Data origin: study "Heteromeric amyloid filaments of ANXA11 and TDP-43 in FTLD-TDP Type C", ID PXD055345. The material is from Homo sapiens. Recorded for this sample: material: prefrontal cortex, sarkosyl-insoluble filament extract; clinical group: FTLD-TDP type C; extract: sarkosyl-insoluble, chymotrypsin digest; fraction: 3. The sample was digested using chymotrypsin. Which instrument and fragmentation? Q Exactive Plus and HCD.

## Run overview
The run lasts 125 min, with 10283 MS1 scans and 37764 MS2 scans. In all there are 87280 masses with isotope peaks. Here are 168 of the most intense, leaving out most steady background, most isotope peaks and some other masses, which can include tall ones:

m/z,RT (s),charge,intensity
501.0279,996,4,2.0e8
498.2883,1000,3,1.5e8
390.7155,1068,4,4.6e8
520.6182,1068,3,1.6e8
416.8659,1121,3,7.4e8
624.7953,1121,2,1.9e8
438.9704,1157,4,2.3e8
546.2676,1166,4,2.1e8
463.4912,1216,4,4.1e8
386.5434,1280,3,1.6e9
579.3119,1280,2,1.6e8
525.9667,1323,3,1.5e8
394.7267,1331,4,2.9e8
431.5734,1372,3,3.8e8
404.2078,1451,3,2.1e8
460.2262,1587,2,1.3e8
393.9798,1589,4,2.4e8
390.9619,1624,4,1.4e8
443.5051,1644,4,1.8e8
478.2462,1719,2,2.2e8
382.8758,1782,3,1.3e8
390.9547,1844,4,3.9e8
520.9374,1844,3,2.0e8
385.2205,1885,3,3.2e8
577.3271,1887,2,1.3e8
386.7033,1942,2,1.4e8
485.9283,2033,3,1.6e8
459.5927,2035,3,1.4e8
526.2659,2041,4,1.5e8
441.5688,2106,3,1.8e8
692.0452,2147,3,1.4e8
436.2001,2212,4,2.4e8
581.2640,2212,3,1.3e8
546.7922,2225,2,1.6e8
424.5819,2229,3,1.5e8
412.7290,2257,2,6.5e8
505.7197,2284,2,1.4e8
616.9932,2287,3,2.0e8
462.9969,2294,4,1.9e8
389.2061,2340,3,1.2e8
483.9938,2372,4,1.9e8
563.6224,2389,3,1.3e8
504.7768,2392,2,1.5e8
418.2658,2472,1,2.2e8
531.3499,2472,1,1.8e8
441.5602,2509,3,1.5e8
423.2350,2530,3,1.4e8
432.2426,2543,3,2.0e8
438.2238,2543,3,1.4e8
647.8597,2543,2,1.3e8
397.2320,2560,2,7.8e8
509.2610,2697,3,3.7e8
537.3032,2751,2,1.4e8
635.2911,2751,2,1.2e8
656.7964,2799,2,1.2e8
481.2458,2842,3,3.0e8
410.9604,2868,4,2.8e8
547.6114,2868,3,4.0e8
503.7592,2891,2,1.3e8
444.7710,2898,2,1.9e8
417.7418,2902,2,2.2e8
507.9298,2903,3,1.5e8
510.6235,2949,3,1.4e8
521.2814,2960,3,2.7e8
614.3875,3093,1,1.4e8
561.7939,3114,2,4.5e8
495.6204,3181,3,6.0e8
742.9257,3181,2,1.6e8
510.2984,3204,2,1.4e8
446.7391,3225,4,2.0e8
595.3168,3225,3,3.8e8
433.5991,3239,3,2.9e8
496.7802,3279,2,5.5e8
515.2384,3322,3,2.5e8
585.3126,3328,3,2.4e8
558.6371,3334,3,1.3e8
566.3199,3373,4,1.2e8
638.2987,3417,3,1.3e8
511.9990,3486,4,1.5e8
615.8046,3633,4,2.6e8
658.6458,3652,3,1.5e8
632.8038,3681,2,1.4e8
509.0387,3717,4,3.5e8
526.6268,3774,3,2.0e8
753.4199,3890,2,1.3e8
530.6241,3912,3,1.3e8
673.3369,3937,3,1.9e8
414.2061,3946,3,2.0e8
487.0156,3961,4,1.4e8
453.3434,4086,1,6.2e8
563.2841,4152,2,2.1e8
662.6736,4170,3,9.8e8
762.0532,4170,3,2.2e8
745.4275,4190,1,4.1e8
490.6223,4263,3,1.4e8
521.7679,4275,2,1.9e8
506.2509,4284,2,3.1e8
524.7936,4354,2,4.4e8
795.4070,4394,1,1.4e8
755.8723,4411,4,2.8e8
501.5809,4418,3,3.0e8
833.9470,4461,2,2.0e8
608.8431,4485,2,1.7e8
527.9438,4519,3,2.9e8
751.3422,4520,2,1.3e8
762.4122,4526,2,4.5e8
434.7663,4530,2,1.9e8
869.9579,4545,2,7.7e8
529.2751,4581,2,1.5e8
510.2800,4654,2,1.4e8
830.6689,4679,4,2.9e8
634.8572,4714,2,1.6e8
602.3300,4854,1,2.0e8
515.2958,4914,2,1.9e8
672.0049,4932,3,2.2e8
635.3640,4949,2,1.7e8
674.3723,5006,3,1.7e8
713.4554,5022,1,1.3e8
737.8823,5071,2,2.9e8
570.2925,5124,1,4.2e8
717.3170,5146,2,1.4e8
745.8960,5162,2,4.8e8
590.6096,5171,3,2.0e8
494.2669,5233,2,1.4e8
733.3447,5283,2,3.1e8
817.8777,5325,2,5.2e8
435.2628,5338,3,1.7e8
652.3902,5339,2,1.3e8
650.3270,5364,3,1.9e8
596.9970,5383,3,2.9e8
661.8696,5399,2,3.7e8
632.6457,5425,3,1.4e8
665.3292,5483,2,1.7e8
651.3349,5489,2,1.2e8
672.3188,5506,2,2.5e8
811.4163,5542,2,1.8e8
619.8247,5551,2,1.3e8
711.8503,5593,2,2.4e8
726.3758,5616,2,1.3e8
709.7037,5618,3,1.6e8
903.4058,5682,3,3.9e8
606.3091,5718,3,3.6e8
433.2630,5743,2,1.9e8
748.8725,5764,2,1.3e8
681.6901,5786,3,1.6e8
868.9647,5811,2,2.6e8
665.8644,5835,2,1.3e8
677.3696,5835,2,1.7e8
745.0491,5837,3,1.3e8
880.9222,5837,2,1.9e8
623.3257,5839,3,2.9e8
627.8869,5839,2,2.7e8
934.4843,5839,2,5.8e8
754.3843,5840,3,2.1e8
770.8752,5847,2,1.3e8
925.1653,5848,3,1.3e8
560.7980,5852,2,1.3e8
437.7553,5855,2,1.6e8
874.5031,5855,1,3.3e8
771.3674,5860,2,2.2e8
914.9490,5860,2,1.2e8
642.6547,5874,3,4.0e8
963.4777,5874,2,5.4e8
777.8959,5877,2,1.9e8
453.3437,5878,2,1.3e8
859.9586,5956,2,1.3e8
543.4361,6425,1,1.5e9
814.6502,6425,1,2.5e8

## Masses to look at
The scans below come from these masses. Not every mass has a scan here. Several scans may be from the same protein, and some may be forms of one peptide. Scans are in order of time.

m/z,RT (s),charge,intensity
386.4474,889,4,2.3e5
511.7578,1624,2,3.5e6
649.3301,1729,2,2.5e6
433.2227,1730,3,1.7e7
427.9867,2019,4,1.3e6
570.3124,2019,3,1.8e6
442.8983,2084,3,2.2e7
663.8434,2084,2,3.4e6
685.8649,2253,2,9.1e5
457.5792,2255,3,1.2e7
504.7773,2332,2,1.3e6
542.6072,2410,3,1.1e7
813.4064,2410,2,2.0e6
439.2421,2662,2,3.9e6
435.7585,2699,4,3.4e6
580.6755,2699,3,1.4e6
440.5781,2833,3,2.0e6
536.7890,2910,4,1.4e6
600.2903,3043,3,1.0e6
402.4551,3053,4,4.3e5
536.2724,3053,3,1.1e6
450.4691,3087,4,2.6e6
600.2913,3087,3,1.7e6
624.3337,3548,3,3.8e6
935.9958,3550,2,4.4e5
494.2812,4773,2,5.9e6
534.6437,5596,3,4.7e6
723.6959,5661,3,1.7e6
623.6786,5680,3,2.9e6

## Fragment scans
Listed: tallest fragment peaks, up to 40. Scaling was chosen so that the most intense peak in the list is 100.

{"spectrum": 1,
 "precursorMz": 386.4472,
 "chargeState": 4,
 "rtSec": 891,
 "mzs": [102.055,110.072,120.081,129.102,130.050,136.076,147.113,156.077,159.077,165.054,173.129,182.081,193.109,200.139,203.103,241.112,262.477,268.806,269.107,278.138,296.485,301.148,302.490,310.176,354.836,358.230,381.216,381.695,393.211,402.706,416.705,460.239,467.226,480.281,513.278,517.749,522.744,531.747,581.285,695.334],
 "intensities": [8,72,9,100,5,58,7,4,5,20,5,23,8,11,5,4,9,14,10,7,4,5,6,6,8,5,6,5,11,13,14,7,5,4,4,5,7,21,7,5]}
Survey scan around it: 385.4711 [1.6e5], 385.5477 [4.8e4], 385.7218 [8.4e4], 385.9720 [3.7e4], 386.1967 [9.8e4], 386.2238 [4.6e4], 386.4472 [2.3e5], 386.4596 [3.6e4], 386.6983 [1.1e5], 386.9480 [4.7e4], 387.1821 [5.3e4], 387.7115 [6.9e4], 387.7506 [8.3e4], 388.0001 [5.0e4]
Identified fragments: 182.081 -> y1 | 310.176 -> y2 | 381.216 -> y3 | 480.281 -> y4 | 269.107 -> b2 | 695.334 -> b7 | 416.705 -> b8++ | 278.138 -> b8+++ | 467.226 -> b9++ | 531.747 -> b10++ | 354.836 -> b10+++ | 581.285 -> b11++ | 522.744 -> b10-H2O++ | 241.112 -> a2 | 381.695 -> p-H2O++++ | 200.139 -> internal AK | 102.055 -> E immonium | 110.072 -> H immonium | 136.076 -> Y immonium
Ranked matches:
* HMAARAGHTEVAKY as its M+1 isotope (confidence 99%)

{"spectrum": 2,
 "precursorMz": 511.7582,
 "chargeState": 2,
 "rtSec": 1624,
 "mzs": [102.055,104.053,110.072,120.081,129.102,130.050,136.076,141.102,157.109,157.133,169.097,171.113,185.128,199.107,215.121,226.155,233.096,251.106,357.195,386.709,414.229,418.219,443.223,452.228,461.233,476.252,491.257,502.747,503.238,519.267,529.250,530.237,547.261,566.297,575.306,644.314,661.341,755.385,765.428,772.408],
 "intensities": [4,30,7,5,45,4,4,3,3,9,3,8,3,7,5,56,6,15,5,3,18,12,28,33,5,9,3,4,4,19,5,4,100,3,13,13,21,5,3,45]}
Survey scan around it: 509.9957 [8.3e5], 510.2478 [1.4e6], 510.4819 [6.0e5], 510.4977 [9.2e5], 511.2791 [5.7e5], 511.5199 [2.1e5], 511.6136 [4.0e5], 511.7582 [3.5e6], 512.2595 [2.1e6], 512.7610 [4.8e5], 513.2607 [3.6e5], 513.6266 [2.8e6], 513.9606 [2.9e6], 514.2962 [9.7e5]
Identified fragments: 251.106 -> y2 | 476.252 -> y4 | 418.219 -> b4 | 547.261 -> b5 | 644.314 -> b6 | 772.408 -> b7 | 386.709 -> b7++ | 452.228 -> b8++ | 102.055 -> y1-H2O | 233.096 -> y2-H2O | 529.250 -> b5-H2O | 530.237 -> b5-NH3 | 755.385 -> b7-NH3 | 443.223 -> b8-H2O++ | 519.267 -> a5 | 502.747 -> p-H2O++ | 226.155 -> internal PK | 357.195 -> internal PKM | 104.053 -> M immonium | 120.081 -> F immonium
Ranked matches:
* RGGFEPKMT (confidence 99%)

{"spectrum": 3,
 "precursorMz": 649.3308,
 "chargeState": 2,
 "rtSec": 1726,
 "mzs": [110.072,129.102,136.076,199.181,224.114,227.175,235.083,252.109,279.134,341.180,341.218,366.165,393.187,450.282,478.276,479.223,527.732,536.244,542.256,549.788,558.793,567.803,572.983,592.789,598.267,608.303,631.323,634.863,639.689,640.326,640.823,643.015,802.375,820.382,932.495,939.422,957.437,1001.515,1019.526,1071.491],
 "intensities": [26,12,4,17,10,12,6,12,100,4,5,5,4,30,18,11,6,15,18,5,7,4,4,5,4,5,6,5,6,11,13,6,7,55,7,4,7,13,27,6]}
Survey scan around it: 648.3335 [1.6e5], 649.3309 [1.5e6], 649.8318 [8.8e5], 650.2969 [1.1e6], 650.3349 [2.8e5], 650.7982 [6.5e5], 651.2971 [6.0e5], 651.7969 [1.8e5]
Identified fragments: 279.134 -> y2 | 366.165 -> y3 | 608.303 -> y6 | 820.382 -> y8 | 957.437 -> y9 | 479.223 -> y9++ | 1071.491 -> y10 | 536.244 -> y10++ | 592.789 -> y11++ | 227.175 -> b2 | 341.218 -> b3 | 478.276 -> b4 | 932.495 -> b9 | 1019.526 -> b10 | 558.793 -> b11++ | 802.375 -> y8-H2O | 527.732 -> y10-NH3++ | 1001.515 -> b10-H2O | 549.788 -> b11-H2O++ | 199.181 -> a2 | 450.282 -> a4 | 640.326 -> p-H2O++ | 224.114 -> internal NH-CO | 252.109 -> internal NH | 341.180 -> internal PDK | 542.256 -> internal PDKGGS | 110.072 -> H immonium | 136.076 -> Y immonium | 640.823 -> p-H2O++ isotope
Ranked matches:
* LLNHPDKGGSPY (confidence 98%)

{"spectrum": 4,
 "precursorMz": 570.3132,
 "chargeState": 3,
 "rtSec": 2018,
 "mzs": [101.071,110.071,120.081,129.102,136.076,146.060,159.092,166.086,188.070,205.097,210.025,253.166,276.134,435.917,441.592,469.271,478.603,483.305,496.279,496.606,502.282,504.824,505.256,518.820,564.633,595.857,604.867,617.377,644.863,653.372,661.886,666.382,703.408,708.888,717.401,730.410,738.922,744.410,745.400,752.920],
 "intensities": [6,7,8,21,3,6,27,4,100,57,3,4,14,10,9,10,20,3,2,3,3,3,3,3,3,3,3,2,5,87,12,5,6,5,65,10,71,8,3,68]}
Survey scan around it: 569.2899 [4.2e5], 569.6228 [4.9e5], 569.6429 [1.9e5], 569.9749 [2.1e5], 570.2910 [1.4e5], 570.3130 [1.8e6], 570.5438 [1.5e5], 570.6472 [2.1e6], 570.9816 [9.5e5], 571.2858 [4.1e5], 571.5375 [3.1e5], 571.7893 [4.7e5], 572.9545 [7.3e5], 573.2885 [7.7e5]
Identified fragments: 205.097 -> y1 | 276.134 -> y2 | 483.305 -> b9++ | 518.820 -> b10++ | 595.857 -> b12++ | 653.372 -> b13++ | 717.401 -> b14++ | 752.920 -> b15++ | 253.166 -> b2-NH3 | 644.863 -> b13-NH3++ | 708.888 -> b14-NH3++ | 744.410 -> b15-NH3++ | 564.633 -> p-NH3+++ | 101.071 -> Q immonium | 159.092 -> W immonium
Ranked matches:
* LRKAVGPSRAPGDQAW (confidence 90%)

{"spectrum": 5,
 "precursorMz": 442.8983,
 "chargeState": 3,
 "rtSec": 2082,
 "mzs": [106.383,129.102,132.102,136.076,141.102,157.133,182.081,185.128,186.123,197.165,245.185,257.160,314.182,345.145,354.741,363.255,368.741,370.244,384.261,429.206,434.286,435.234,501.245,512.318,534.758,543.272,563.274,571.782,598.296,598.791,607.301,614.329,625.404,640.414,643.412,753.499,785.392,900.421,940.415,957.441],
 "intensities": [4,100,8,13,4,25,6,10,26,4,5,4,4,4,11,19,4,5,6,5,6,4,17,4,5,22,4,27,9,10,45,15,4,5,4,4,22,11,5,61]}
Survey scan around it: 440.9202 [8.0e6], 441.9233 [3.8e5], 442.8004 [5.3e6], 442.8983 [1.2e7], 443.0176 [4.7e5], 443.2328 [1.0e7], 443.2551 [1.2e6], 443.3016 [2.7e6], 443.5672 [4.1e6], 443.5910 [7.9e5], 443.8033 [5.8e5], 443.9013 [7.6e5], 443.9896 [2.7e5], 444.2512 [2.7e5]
Identified fragments: 182.081 -> y1 | 345.145 -> y2 | 501.245 -> y3 | 614.329 -> y4 | 785.392 -> y6 | 900.421 -> y7 | 957.441 -> y8 | 543.272 -> y9++ | 571.782 -> y10++ | 607.301 -> y11++ | 185.128 -> b2 | 370.244 -> b4 | 940.415 -> y8-NH3 | 534.758 -> y9-NH3++ | 563.274 -> y10-NH3++ | 598.296 -> y11-H2O++ | 598.791 -> y11-NH3++ | 157.133 -> a2 | 186.123 -> internal GK | 257.160 -> internal AGK | 314.182 -> internal AGKG | 136.076 -> Y immonium
Ranked matches:
* LAGKGDGNIRYY (confidence 99%)

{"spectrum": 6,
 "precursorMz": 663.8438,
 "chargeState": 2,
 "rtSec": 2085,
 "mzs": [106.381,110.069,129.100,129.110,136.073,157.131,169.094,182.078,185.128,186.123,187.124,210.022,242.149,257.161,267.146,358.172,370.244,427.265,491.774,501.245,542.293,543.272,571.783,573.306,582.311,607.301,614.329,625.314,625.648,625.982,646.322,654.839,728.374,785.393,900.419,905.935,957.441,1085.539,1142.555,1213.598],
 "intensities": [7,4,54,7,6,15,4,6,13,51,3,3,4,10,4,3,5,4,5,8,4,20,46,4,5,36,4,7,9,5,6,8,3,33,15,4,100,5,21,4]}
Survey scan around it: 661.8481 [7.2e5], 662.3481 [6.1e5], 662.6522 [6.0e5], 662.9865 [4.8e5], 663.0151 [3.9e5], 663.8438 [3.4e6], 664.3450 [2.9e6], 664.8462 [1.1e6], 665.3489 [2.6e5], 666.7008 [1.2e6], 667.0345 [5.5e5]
Same neutral mass as scan 5, at another charge and at about the same time. Shared peaks include that scan's y3, y4, y6, y7, y8, y9++, y10++ and y11++.
Identified fragments: 182.078 -> y1 | 501.245 -> y3 | 614.329 -> y4 | 728.374 -> y5 | 785.393 -> y6 | 900.419 -> y7 | 957.441 -> y8 | 1085.539 -> y9 | 543.272 -> y9++ | 1142.555 -> y10 | 571.783 -> y10++ | 1213.598 -> y11 | 607.301 -> y11++ | 185.128 -> b2 | 242.149 -> b3 | 370.244 -> b4 | 427.265 -> b5 | 542.293 -> b6 | 491.774 -> b10++ | 573.306 -> b11++ | 157.131 -> a2 | 654.839 -> p-H2O++ | 186.123 -> internal GK | 257.161 -> internal AGK | 358.172 -> internal GKGD | 136.073 -> Y immonium
Ranked matches:
* LAGKGDGNIRYY (confidence 99%)

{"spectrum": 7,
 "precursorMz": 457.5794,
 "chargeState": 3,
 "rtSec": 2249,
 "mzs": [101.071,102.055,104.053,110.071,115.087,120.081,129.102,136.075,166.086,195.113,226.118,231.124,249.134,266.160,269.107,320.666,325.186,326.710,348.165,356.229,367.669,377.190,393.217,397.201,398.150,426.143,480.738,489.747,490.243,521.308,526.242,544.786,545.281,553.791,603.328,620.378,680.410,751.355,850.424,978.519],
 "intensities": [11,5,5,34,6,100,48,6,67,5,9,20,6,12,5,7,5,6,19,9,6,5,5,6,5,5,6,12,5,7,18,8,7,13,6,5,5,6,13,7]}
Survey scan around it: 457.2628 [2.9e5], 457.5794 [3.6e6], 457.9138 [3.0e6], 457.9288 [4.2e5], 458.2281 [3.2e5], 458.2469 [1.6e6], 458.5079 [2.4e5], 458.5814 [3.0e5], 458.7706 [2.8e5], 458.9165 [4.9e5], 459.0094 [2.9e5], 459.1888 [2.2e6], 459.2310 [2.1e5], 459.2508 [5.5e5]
Identified fragments: 166.086 -> y1 | 393.217 -> y3 | 521.308 -> y4 | 620.378 -> y5 | 266.160 -> b2 | 397.201 -> b3 | 526.242 -> b4 | 751.355 -> b6 | 850.424 -> b7 | 978.519 -> b8 | 553.791 -> b9++ | 603.328 -> b10++ | 249.134 -> b2-NH3 | 367.669 -> b6-NH3++ | 544.786 -> b9-H2O++ | 545.281 -> b9-NH3++ | 226.118 -> internal PQ | 269.107 -> internal HM | 325.186 -> internal PQV | 356.229 -> internal QVK | 398.150 -> internal HME | 680.410 -> internal PQVKQV | 101.071 -> Q immonium | 102.055 -> E immonium | 104.053 -> M immonium | 110.071 -> H immonium | 120.081 -> F immonium
Ranked matches:
* KHMEPQVKQVF (confidence 99%)

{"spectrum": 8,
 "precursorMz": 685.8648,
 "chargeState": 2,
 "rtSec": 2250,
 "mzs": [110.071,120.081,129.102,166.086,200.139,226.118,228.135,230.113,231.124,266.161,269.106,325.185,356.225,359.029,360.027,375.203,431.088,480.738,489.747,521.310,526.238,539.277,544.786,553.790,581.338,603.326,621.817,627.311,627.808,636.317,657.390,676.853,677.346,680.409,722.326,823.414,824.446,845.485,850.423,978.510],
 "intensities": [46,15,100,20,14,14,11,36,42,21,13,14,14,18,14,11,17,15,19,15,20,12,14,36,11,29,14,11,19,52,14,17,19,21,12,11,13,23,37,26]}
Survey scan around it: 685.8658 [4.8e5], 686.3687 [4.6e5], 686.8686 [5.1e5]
Same neutral mass as scan 7, at another charge and at about the same time. The peaks in common include that scan's b2, b4, b7, b8, b9++, b10++, y1 and y4.
Identified fragments: 166.086 -> y1 | 521.310 -> y4 | 845.485 -> y7 | 621.817 -> y10++ | 266.161 -> b2 | 526.238 -> b4 | 850.423 -> b7 | 978.510 -> b8 | 553.790 -> b9++ | 603.326 -> b10++ | 375.203 -> y3-H2O | 544.786 -> b9-H2O++ | 676.853 -> p-H2O++ | 677.346 -> p-NH3++ | 200.139 -> internal QV-CO | 226.118 -> internal PQ | 228.135 -> internal QV | 269.106 -> internal HM | 325.185 -> internal PQV | 581.338 -> internal PQVKQ | 680.409 -> internal PQVKQV | 110.071 -> H immonium | 120.081 -> F immonium
Ranked matches:
* KHMEPQVKQVF (confidence 99%)

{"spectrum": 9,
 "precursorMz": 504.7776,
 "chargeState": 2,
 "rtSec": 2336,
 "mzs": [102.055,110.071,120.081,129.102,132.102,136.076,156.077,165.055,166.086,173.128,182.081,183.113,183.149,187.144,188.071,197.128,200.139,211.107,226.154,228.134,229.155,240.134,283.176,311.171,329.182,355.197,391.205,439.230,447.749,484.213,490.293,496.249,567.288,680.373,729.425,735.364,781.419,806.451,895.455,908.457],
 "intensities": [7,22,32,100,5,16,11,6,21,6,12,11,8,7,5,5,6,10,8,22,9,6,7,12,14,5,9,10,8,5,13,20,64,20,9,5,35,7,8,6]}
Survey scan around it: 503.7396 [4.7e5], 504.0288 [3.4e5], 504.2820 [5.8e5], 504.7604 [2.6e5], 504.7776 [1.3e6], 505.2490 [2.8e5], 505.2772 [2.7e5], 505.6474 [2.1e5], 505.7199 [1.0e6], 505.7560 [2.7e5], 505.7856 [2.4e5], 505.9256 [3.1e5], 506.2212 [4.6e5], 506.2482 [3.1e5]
Identified fragments: 182.081 -> y1 | 439.230 -> y3 | 496.249 -> y4 | 567.288 -> y5 | 680.373 -> y6 | 781.419 -> y7 | 895.455 -> y8 | 228.134 -> b2 | 329.182 -> b3 | 211.107 -> b2-NH3 | 311.171 -> b3-H2O | 200.139 -> a2 | 136.076 -> Y immonium
Ranked matches:
* LNTIAGRTY (confidence 99%)

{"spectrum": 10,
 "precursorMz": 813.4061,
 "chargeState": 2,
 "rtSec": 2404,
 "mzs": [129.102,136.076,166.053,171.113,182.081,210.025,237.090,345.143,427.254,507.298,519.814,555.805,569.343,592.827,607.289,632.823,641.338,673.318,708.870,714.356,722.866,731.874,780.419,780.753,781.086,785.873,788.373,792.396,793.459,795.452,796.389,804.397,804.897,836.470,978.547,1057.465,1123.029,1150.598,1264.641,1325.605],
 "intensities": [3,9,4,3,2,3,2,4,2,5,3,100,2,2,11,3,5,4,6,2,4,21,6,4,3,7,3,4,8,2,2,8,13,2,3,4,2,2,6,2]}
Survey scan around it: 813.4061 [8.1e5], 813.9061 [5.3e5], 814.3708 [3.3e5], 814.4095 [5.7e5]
Identified fragments: 182.081 -> y1 | 345.143 -> y2 | 1057.465 -> y10 | 607.289 -> y11++ | 171.113 -> b2 | 569.343 -> b5 | 427.254 -> b8++ | 555.805 -> b11++ | 641.338 -> b13++ | 722.866 -> b14++ | 836.470 -> b8-NH3 | 978.547 -> b10-NH3 | 1150.598 -> b12-NH3 | 1264.641 -> b13-NH3 | 632.823 -> b13-NH3++ | 714.356 -> b14-NH3++ | 804.397 -> p-H2O++ | 804.897 -> p-NH3++ | 136.076 -> Y immonium
Ranked matches:
* VAIERAGRAADGNYY (confidence 99%)

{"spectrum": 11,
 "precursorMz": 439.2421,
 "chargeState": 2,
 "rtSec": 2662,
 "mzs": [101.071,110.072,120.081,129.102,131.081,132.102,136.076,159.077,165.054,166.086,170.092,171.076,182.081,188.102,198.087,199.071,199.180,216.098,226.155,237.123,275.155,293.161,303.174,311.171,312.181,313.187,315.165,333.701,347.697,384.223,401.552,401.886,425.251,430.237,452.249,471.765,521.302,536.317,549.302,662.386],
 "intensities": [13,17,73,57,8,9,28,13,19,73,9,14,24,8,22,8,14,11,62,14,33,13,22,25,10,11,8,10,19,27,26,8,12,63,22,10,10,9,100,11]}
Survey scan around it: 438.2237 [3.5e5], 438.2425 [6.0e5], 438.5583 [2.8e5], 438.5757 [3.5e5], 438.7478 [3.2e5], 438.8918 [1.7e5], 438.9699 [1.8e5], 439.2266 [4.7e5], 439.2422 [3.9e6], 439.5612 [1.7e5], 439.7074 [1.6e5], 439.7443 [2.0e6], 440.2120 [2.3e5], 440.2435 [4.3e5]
Identified fragments: 166.086 -> y1 | 237.123 -> y2 | 452.249 -> y4 | 549.302 -> y5 | 275.155 -> y5++ | 662.386 -> y6 | 216.098 -> b2 | 198.087 -> b2-H2O | 199.071 -> b2-NH3 | 311.171 -> b3-H2O | 536.317 -> b5-H2O | 312.181 -> b6-H2O++ | 347.697 -> b7-H2O++ | 101.071 -> a1 | 188.102 -> a2 | 430.237 -> p-H2O++ | 131.081 -> internal SA-CO | 159.077 -> internal SA | 226.155 -> internal PK | 313.187 -> internal PKS | 384.223 -> internal PKSA | 120.081 -> F immonium
Ranked matches:
* QSLPKSAF (confidence 99%)

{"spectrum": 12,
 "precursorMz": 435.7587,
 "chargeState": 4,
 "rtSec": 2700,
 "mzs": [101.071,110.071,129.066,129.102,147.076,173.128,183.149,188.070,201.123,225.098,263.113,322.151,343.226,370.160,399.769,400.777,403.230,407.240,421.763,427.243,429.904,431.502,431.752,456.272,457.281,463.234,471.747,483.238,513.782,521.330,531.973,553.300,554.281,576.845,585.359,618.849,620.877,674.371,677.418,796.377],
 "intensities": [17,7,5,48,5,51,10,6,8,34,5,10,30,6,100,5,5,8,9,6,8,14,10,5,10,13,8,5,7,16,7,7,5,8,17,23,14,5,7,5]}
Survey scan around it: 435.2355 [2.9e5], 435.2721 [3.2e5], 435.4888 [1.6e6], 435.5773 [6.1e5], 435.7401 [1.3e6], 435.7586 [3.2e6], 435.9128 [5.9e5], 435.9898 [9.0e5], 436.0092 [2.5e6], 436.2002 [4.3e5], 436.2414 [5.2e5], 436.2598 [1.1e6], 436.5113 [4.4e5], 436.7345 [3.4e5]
Identified fragments: 343.226 -> y5++ | 399.769 -> y6++ | 457.281 -> y7++ | 521.330 -> y8++ | 585.359 -> y9++ | 620.877 -> y10++ | 677.418 -> y11++ | 471.747 -> b8++ | 576.845 -> y9-NH3++ | 370.160 -> b3-NH3 | 553.300 -> b5-H2O | 554.281 -> b5-NH3 | 463.234 -> b8-NH3++ | 431.502 -> p-NH3++++ | 101.071 -> Q immonium | 431.752 -> p-NH3++++ isotope
Ranked matches:
* KEELAQKDIRIRQL (confidence 99%)

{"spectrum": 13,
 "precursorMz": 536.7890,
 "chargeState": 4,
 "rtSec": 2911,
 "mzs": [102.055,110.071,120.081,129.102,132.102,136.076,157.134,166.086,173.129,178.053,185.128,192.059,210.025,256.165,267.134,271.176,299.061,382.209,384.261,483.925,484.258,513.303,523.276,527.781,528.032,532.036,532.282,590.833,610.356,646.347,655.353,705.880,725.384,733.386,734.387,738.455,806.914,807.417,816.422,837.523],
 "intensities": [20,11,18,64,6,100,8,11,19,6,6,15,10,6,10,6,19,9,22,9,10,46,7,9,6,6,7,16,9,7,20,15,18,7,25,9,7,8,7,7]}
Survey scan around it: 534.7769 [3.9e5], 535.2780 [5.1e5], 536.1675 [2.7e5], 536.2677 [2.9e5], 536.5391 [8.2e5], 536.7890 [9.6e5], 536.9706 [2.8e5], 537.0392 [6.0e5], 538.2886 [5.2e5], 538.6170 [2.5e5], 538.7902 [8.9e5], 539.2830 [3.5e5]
Identified fragments: 166.086 -> y1 | 267.134 -> y2 | 610.356 -> y5 | 738.455 -> y6 | 837.523 -> y7 | 590.833 -> y10++ | 655.353 -> y11++ | 705.880 -> y12++ | 734.387 -> y13++ | 271.176 -> b3 | 384.261 -> b4 | 513.303 -> b5 | 733.386 -> b7 | 646.347 -> y11-H2O++ | 725.384 -> y13-H2O++ | 806.914 -> y14-H2O++ | 816.422 -> b8-H2O | 532.036 -> p-H2O++++ | 532.282 -> p-NH3++++ | 157.134 -> internal AI-CO | 185.128 -> internal AI | 256.165 -> internal AAI | 102.055 -> E immonium | 120.081 -> F immonium | 136.076 -> Y immonium | 807.417 -> y14-H2O++ isotope
Ranked matches:
* KAAIEYGTEEDVVKSKKTF as its M+1 isotope (confidence 99%)

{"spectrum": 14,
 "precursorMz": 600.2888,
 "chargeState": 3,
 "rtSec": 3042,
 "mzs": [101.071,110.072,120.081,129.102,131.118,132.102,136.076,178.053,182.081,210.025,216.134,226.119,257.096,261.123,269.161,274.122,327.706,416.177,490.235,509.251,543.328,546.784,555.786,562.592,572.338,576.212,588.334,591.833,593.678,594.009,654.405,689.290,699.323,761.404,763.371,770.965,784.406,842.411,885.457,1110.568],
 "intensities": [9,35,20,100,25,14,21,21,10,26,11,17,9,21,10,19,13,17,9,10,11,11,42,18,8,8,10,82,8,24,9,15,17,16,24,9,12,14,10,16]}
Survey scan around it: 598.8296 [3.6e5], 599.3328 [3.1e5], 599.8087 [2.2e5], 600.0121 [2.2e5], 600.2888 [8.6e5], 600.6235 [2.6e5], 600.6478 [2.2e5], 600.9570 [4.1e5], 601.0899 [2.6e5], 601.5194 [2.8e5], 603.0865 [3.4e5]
Identified fragments: 132.102 -> y1 | 269.161 -> y2 | 784.406 -> y6 | 885.457 -> y7 | 1110.568 -> y9 | 555.786 -> y9++ | 699.323 -> y12++ | 763.371 -> y13++ | 509.251 -> y13+++ | 562.592 -> y14+++ | 274.122 -> b2 | 689.290 -> b6 | 546.784 -> y9-H2O++ | 416.177 -> internal KN(deam)GD | 101.071 -> Q immonium | 110.072 -> H immonium | 120.081 -> F immonium
Ranked matches:
* LC(cam)KN(deam)GDPQTPRFDHL (confidence 95%)

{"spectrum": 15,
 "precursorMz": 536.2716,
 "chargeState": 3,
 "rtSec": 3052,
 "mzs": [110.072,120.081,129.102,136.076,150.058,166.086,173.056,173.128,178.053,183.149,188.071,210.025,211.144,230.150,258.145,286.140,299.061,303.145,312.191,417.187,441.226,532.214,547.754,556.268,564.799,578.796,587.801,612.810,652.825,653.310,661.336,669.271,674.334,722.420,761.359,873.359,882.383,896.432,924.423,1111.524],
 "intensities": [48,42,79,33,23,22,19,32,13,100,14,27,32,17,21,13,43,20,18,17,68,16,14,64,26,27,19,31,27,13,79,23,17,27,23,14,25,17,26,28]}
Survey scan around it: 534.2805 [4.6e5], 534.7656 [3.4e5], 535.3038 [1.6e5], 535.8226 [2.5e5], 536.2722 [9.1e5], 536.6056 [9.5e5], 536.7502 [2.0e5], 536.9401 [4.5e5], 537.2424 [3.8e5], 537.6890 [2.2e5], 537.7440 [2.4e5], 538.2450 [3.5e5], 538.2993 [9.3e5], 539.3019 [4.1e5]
Identified fragments: 166.086 -> y1 | 303.145 -> y2 | 417.187 -> y3 | 532.214 -> y4 | 669.271 -> y5 | 882.383 -> y7 | 1111.524 -> y9 | 556.268 -> y9++ | 612.810 -> y10++ | 661.336 -> y11++ | 441.226 -> y11+++ | 173.056 -> b2 | 286.140 -> b3 | 547.754 -> y9-NH3++ | 258.145 -> a3 | 183.149 -> internal IP-CO | 211.144 -> internal IP | 230.150 -> internal TK | 312.191 -> internal PIT | 110.072 -> H immonium | 120.081 -> F immonium
Ranked matches:
* DGIPITKNVHDNHF (confidence 99%)

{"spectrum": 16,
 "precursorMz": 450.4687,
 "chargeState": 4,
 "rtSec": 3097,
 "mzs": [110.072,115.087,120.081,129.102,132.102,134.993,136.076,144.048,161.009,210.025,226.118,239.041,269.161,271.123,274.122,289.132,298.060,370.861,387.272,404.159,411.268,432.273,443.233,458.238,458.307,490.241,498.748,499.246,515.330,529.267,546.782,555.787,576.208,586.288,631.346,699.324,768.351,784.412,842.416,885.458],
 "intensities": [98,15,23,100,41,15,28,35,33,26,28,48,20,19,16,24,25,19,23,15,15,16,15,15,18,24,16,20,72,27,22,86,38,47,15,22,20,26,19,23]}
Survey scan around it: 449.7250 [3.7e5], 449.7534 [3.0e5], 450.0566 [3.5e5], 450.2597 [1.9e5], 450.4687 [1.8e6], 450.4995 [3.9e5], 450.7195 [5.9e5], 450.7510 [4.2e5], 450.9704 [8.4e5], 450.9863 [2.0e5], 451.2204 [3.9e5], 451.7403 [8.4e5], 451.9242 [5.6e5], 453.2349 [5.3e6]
Same neutral mass as scan 14, in a different charge state. Recurring here: that scan's b2, y1, y2, y6, y7, y9++ and y12++.
Identified fragments: 132.102 -> y1 | 269.161 -> y2 | 784.412 -> y6 | 885.458 -> y7 | 443.233 -> y7++ | 555.787 -> y9++ | 370.861 -> y9+++ | 699.324 -> y12++ | 274.122 -> b2 | 498.748 -> y8-NH3++ | 546.782 -> y9-H2O++ | 404.159 -> internal C(cam)KN(deam) | 110.072 -> H immonium | 120.081 -> F immonium | 499.246 -> y8-NH3++ isotope
Ranked matches:
* LC(cam)KN(deam)GDPQTPRFDHL (confidence 95%)

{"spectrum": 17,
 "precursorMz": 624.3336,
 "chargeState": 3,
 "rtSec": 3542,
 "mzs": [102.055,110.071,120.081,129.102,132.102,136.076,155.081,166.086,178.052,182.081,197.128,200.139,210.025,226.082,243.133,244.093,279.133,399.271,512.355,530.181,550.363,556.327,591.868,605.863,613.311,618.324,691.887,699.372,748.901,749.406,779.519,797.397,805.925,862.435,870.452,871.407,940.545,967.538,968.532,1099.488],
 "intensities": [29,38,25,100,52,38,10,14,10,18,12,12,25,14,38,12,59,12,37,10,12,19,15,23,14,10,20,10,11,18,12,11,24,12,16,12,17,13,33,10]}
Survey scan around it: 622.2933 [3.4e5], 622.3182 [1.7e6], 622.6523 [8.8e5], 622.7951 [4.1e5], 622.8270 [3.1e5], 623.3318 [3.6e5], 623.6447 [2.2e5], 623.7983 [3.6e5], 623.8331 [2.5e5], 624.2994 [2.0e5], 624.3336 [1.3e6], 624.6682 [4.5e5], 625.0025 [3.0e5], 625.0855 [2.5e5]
Identified fragments: 132.102 -> y1 | 399.271 -> b4 | 200.139 -> b4++ | 512.355 -> b5 | 779.519 -> b8 | 556.327 -> b12++ | 605.863 -> b13++ | 691.887 -> b15++ | 748.901 -> b17++ | 805.925 -> b18++ | 870.452 -> b19++ | 243.133 -> y2-H2O | 618.324 -> p-H2O+++ | 102.055 -> E immonium | 749.406 -> b17++ isotope
Ranked matches:
* AAKKIPGISSTGVGDGGNEL (confidence 90%)

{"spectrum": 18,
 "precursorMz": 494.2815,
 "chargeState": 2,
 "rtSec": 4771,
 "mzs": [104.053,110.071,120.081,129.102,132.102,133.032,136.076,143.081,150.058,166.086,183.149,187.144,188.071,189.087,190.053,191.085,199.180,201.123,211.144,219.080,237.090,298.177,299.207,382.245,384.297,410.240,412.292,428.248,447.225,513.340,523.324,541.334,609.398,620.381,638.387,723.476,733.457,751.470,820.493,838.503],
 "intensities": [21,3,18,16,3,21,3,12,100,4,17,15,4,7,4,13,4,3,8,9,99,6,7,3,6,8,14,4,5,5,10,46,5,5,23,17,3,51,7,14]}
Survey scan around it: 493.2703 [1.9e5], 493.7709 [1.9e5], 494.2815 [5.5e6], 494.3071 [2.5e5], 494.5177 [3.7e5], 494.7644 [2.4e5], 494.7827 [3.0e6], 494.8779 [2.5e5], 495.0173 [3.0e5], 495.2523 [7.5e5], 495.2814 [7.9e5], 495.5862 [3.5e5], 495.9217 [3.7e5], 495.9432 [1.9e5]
Identified fragments: 150.058 -> y1 | 237.090 -> y2 | 447.225 -> y4 | 299.207 -> b3 | 412.292 -> b4 | 541.334 -> b5 | 638.387 -> b6 | 751.470 -> b7 | 838.503 -> b8 | 219.080 -> y2-H2O | 523.324 -> b5-H2O | 620.381 -> b6-H2O | 733.457 -> b7-H2O | 820.493 -> b8-H2O | 384.297 -> a4 | 513.340 -> a5 | 723.476 -> a7 | 183.149 -> internal PI-CO | 201.123 -> internal IS | 211.144 -> internal PI | 298.177 -> internal PIS | 104.053 -> M immonium
Ranked matches:
* KGLIEPISM (confidence 99%)

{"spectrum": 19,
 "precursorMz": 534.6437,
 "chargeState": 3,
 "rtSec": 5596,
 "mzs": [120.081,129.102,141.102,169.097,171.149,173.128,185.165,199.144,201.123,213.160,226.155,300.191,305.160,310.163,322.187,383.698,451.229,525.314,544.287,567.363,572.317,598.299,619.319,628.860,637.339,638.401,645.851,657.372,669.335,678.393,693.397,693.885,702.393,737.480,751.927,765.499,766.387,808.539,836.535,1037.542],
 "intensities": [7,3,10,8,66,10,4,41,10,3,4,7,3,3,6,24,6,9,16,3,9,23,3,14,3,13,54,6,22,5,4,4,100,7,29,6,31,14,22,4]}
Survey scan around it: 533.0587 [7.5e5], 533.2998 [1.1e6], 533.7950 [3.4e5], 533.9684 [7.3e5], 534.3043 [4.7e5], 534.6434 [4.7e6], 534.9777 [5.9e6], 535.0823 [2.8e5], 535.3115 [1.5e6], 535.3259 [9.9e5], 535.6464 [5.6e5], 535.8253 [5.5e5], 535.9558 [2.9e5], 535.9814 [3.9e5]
Identified fragments: 322.187 -> y2 | 451.229 -> y3 | 598.299 -> y4 | 669.335 -> y5 | 766.387 -> y6 | 383.698 -> y6++ | 1037.542 -> y9 | 645.851 -> y11++ | 702.393 -> y12++ | 751.927 -> y13++ | 199.144 -> b2 | 765.499 -> b7 | 836.535 -> b8 | 305.160 -> y2-NH3 | 637.339 -> y11-NH3++ | 693.885 -> y12-NH3++ | 171.149 -> a2 | 808.539 -> a8 | 141.102 -> internal AP-CO | 169.097 -> internal AP | 173.128 -> internal SL-CO | 185.165 -> internal VL-CO | 201.123 -> internal SL | 213.160 -> internal VL | 525.314 -> internal PRSLA | 120.081 -> F immonium
Ranked matches:
* VVLPRSLAPAFERF (confidence 99%)

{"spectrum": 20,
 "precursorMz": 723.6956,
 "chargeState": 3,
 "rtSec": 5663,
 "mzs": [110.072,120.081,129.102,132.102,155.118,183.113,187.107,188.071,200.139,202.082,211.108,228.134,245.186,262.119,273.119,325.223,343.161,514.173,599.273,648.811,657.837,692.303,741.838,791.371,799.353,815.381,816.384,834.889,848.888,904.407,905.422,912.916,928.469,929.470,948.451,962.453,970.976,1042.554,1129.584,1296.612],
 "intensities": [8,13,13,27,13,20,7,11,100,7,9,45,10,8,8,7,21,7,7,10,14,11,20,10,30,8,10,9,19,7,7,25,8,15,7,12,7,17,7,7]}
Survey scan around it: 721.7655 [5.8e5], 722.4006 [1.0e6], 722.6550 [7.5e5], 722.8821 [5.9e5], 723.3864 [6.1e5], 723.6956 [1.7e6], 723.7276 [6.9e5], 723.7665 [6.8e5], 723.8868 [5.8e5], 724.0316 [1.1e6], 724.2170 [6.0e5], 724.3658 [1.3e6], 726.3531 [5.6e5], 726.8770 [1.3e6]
Identified fragments: 132.102 -> y1 | 245.186 -> y2 | 970.976 -> y17++ | 228.134 -> b2 | 343.161 -> b3 | 912.916 -> b16++ | 962.453 -> b17++ | 211.108 -> b2-NH3 | 904.407 -> b16-NH3++ | 200.139 -> a2 | 325.223 -> internal PVK | 514.173 -> internal DC(cam)HT | 110.072 -> H immonium
Ranked matches:
* NLDVGEPVKMIDC(cam)HTDVIL as its M+1 isotope (confidence 90%)

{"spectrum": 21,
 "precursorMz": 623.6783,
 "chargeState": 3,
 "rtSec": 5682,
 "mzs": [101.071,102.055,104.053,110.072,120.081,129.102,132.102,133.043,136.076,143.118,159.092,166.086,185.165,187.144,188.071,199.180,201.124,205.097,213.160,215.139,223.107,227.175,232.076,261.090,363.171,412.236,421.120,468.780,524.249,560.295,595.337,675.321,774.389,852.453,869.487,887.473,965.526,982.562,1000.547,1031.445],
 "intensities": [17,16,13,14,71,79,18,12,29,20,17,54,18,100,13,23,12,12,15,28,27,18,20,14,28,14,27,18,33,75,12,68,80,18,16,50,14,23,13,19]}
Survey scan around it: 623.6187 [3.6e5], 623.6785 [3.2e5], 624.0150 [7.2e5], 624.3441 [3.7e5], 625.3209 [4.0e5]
Identified fragments: 205.097 -> y1 | 560.295 -> y4 | 675.321 -> y5 | 774.389 -> y6 | 887.473 -> y7 | 982.562 -> b9 | 852.453 -> b8-NH3 | 965.526 -> b9-NH3 | 101.071 -> a1 | 102.055 -> E immonium | 159.092 -> W immonium
Ranked matches:
* QALEKEVAIIVDQRAW (confidence 90%)

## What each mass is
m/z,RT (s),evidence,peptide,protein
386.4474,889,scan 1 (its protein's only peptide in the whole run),HMAARAGHTEVAKY as its M+1 isotope,ANK1 (rests on one peptide)
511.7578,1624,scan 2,RGGFEPKMT,DNAJC19
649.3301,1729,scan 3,LLNHPDKGGSPY,DNAJC19 (or a close relative)
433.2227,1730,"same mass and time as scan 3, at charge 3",LLNHPDKGGSPY,DNAJC19 (or a close relative)
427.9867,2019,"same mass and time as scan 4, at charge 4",LRKAVGPSRAPGDQAW,DGLUCY
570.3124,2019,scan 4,LRKAVGPSRAPGDQAW,DGLUCY
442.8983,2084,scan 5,LAGKGDGNIRYY,CORO2B
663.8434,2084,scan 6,LAGKGDGNIRYY,CORO2B
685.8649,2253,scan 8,KHMEPQVKQVF,DNAJC19
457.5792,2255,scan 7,KHMEPQVKQVF,DNAJC19
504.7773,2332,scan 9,LNTIAGRTY,NBEA (or a close relative)
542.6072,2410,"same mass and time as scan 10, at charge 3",VAIERAGRAADGNYY,DGLUCY
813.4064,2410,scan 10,VAIERAGRAADGNYY,DGLUCY
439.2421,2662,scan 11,QSLPKSAF,DNAJC19
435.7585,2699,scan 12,KEELAQKDIRIRQL,CORO2B
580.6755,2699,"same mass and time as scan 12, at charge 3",KEELAQKDIRIRQL,CORO2B
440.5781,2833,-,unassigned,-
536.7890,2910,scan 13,KAAIEYGTEEDVVKSKKTF as its M+1 isotope,NBEA
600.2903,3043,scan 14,LC(cam)KN(deam)GDPQTPRFDHL,DGLUCY
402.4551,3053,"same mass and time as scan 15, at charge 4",DGIPITKNVHDNHF,CORO2B
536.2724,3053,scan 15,DGIPITKNVHDNHF,CORO2B
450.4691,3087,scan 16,LC(cam)KN(deam)GDPQTPRFDHL,DGLUCY
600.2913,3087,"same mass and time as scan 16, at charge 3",LC(cam)KN(deam)GDPQTPRFDHL,DGLUCY
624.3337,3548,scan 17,AAKKIPGISSTGVGDGGNEL,DGLUCY
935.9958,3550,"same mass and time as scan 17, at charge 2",AAKKIPGISSTGVGDGGNEL,DGLUCY
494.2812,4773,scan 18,KGLIEPISM,CORO2B
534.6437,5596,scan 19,VVLPRSLAPAFERF,DGLUCY
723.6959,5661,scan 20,NLDVGEPVKMIDC(cam)HTDVIL as its M+1 isotope,CORO2B
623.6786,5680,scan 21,QALEKEVAIIVDQRAW,DGLUCY

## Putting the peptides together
- Scans 2, 3, 7, 8 and 11: 4 peptides of Mitochondrial import inner membrane translocase subunit TIM14 (DNAJC19, Q96DA6). These scans cover residues 27-45, 51-59 and 87-98 of its 116 residues. 1 of the peptides could also come from a close relative.
- Scans 4, 10, 14, 16, 17, 19 and 21: 6 peptides of D-glutamate cyclase, mitochondrial (DGLUCY, Q7Z3D6). These scans cover residues 42-55, 365-380, 417-446, 466-485 and 543-558 of its 616 residues.
- Scans 5, 6, 12, 15, 18 and 20: 5 peptides of Coronin-2B (CORO2B, Q9UQ03). These scans cover residues 32-45, 166-184, 287-298, 347-355 and 453-466 of its 480 residues.
- Scans 9 and 13: 2 peptides of Neurobeachin (NBEA, Q8NFP9). These scans cover residues 2096-2114 and 2303-2311 of its 2946 residues. 1 of the peptides could also come from a close relative.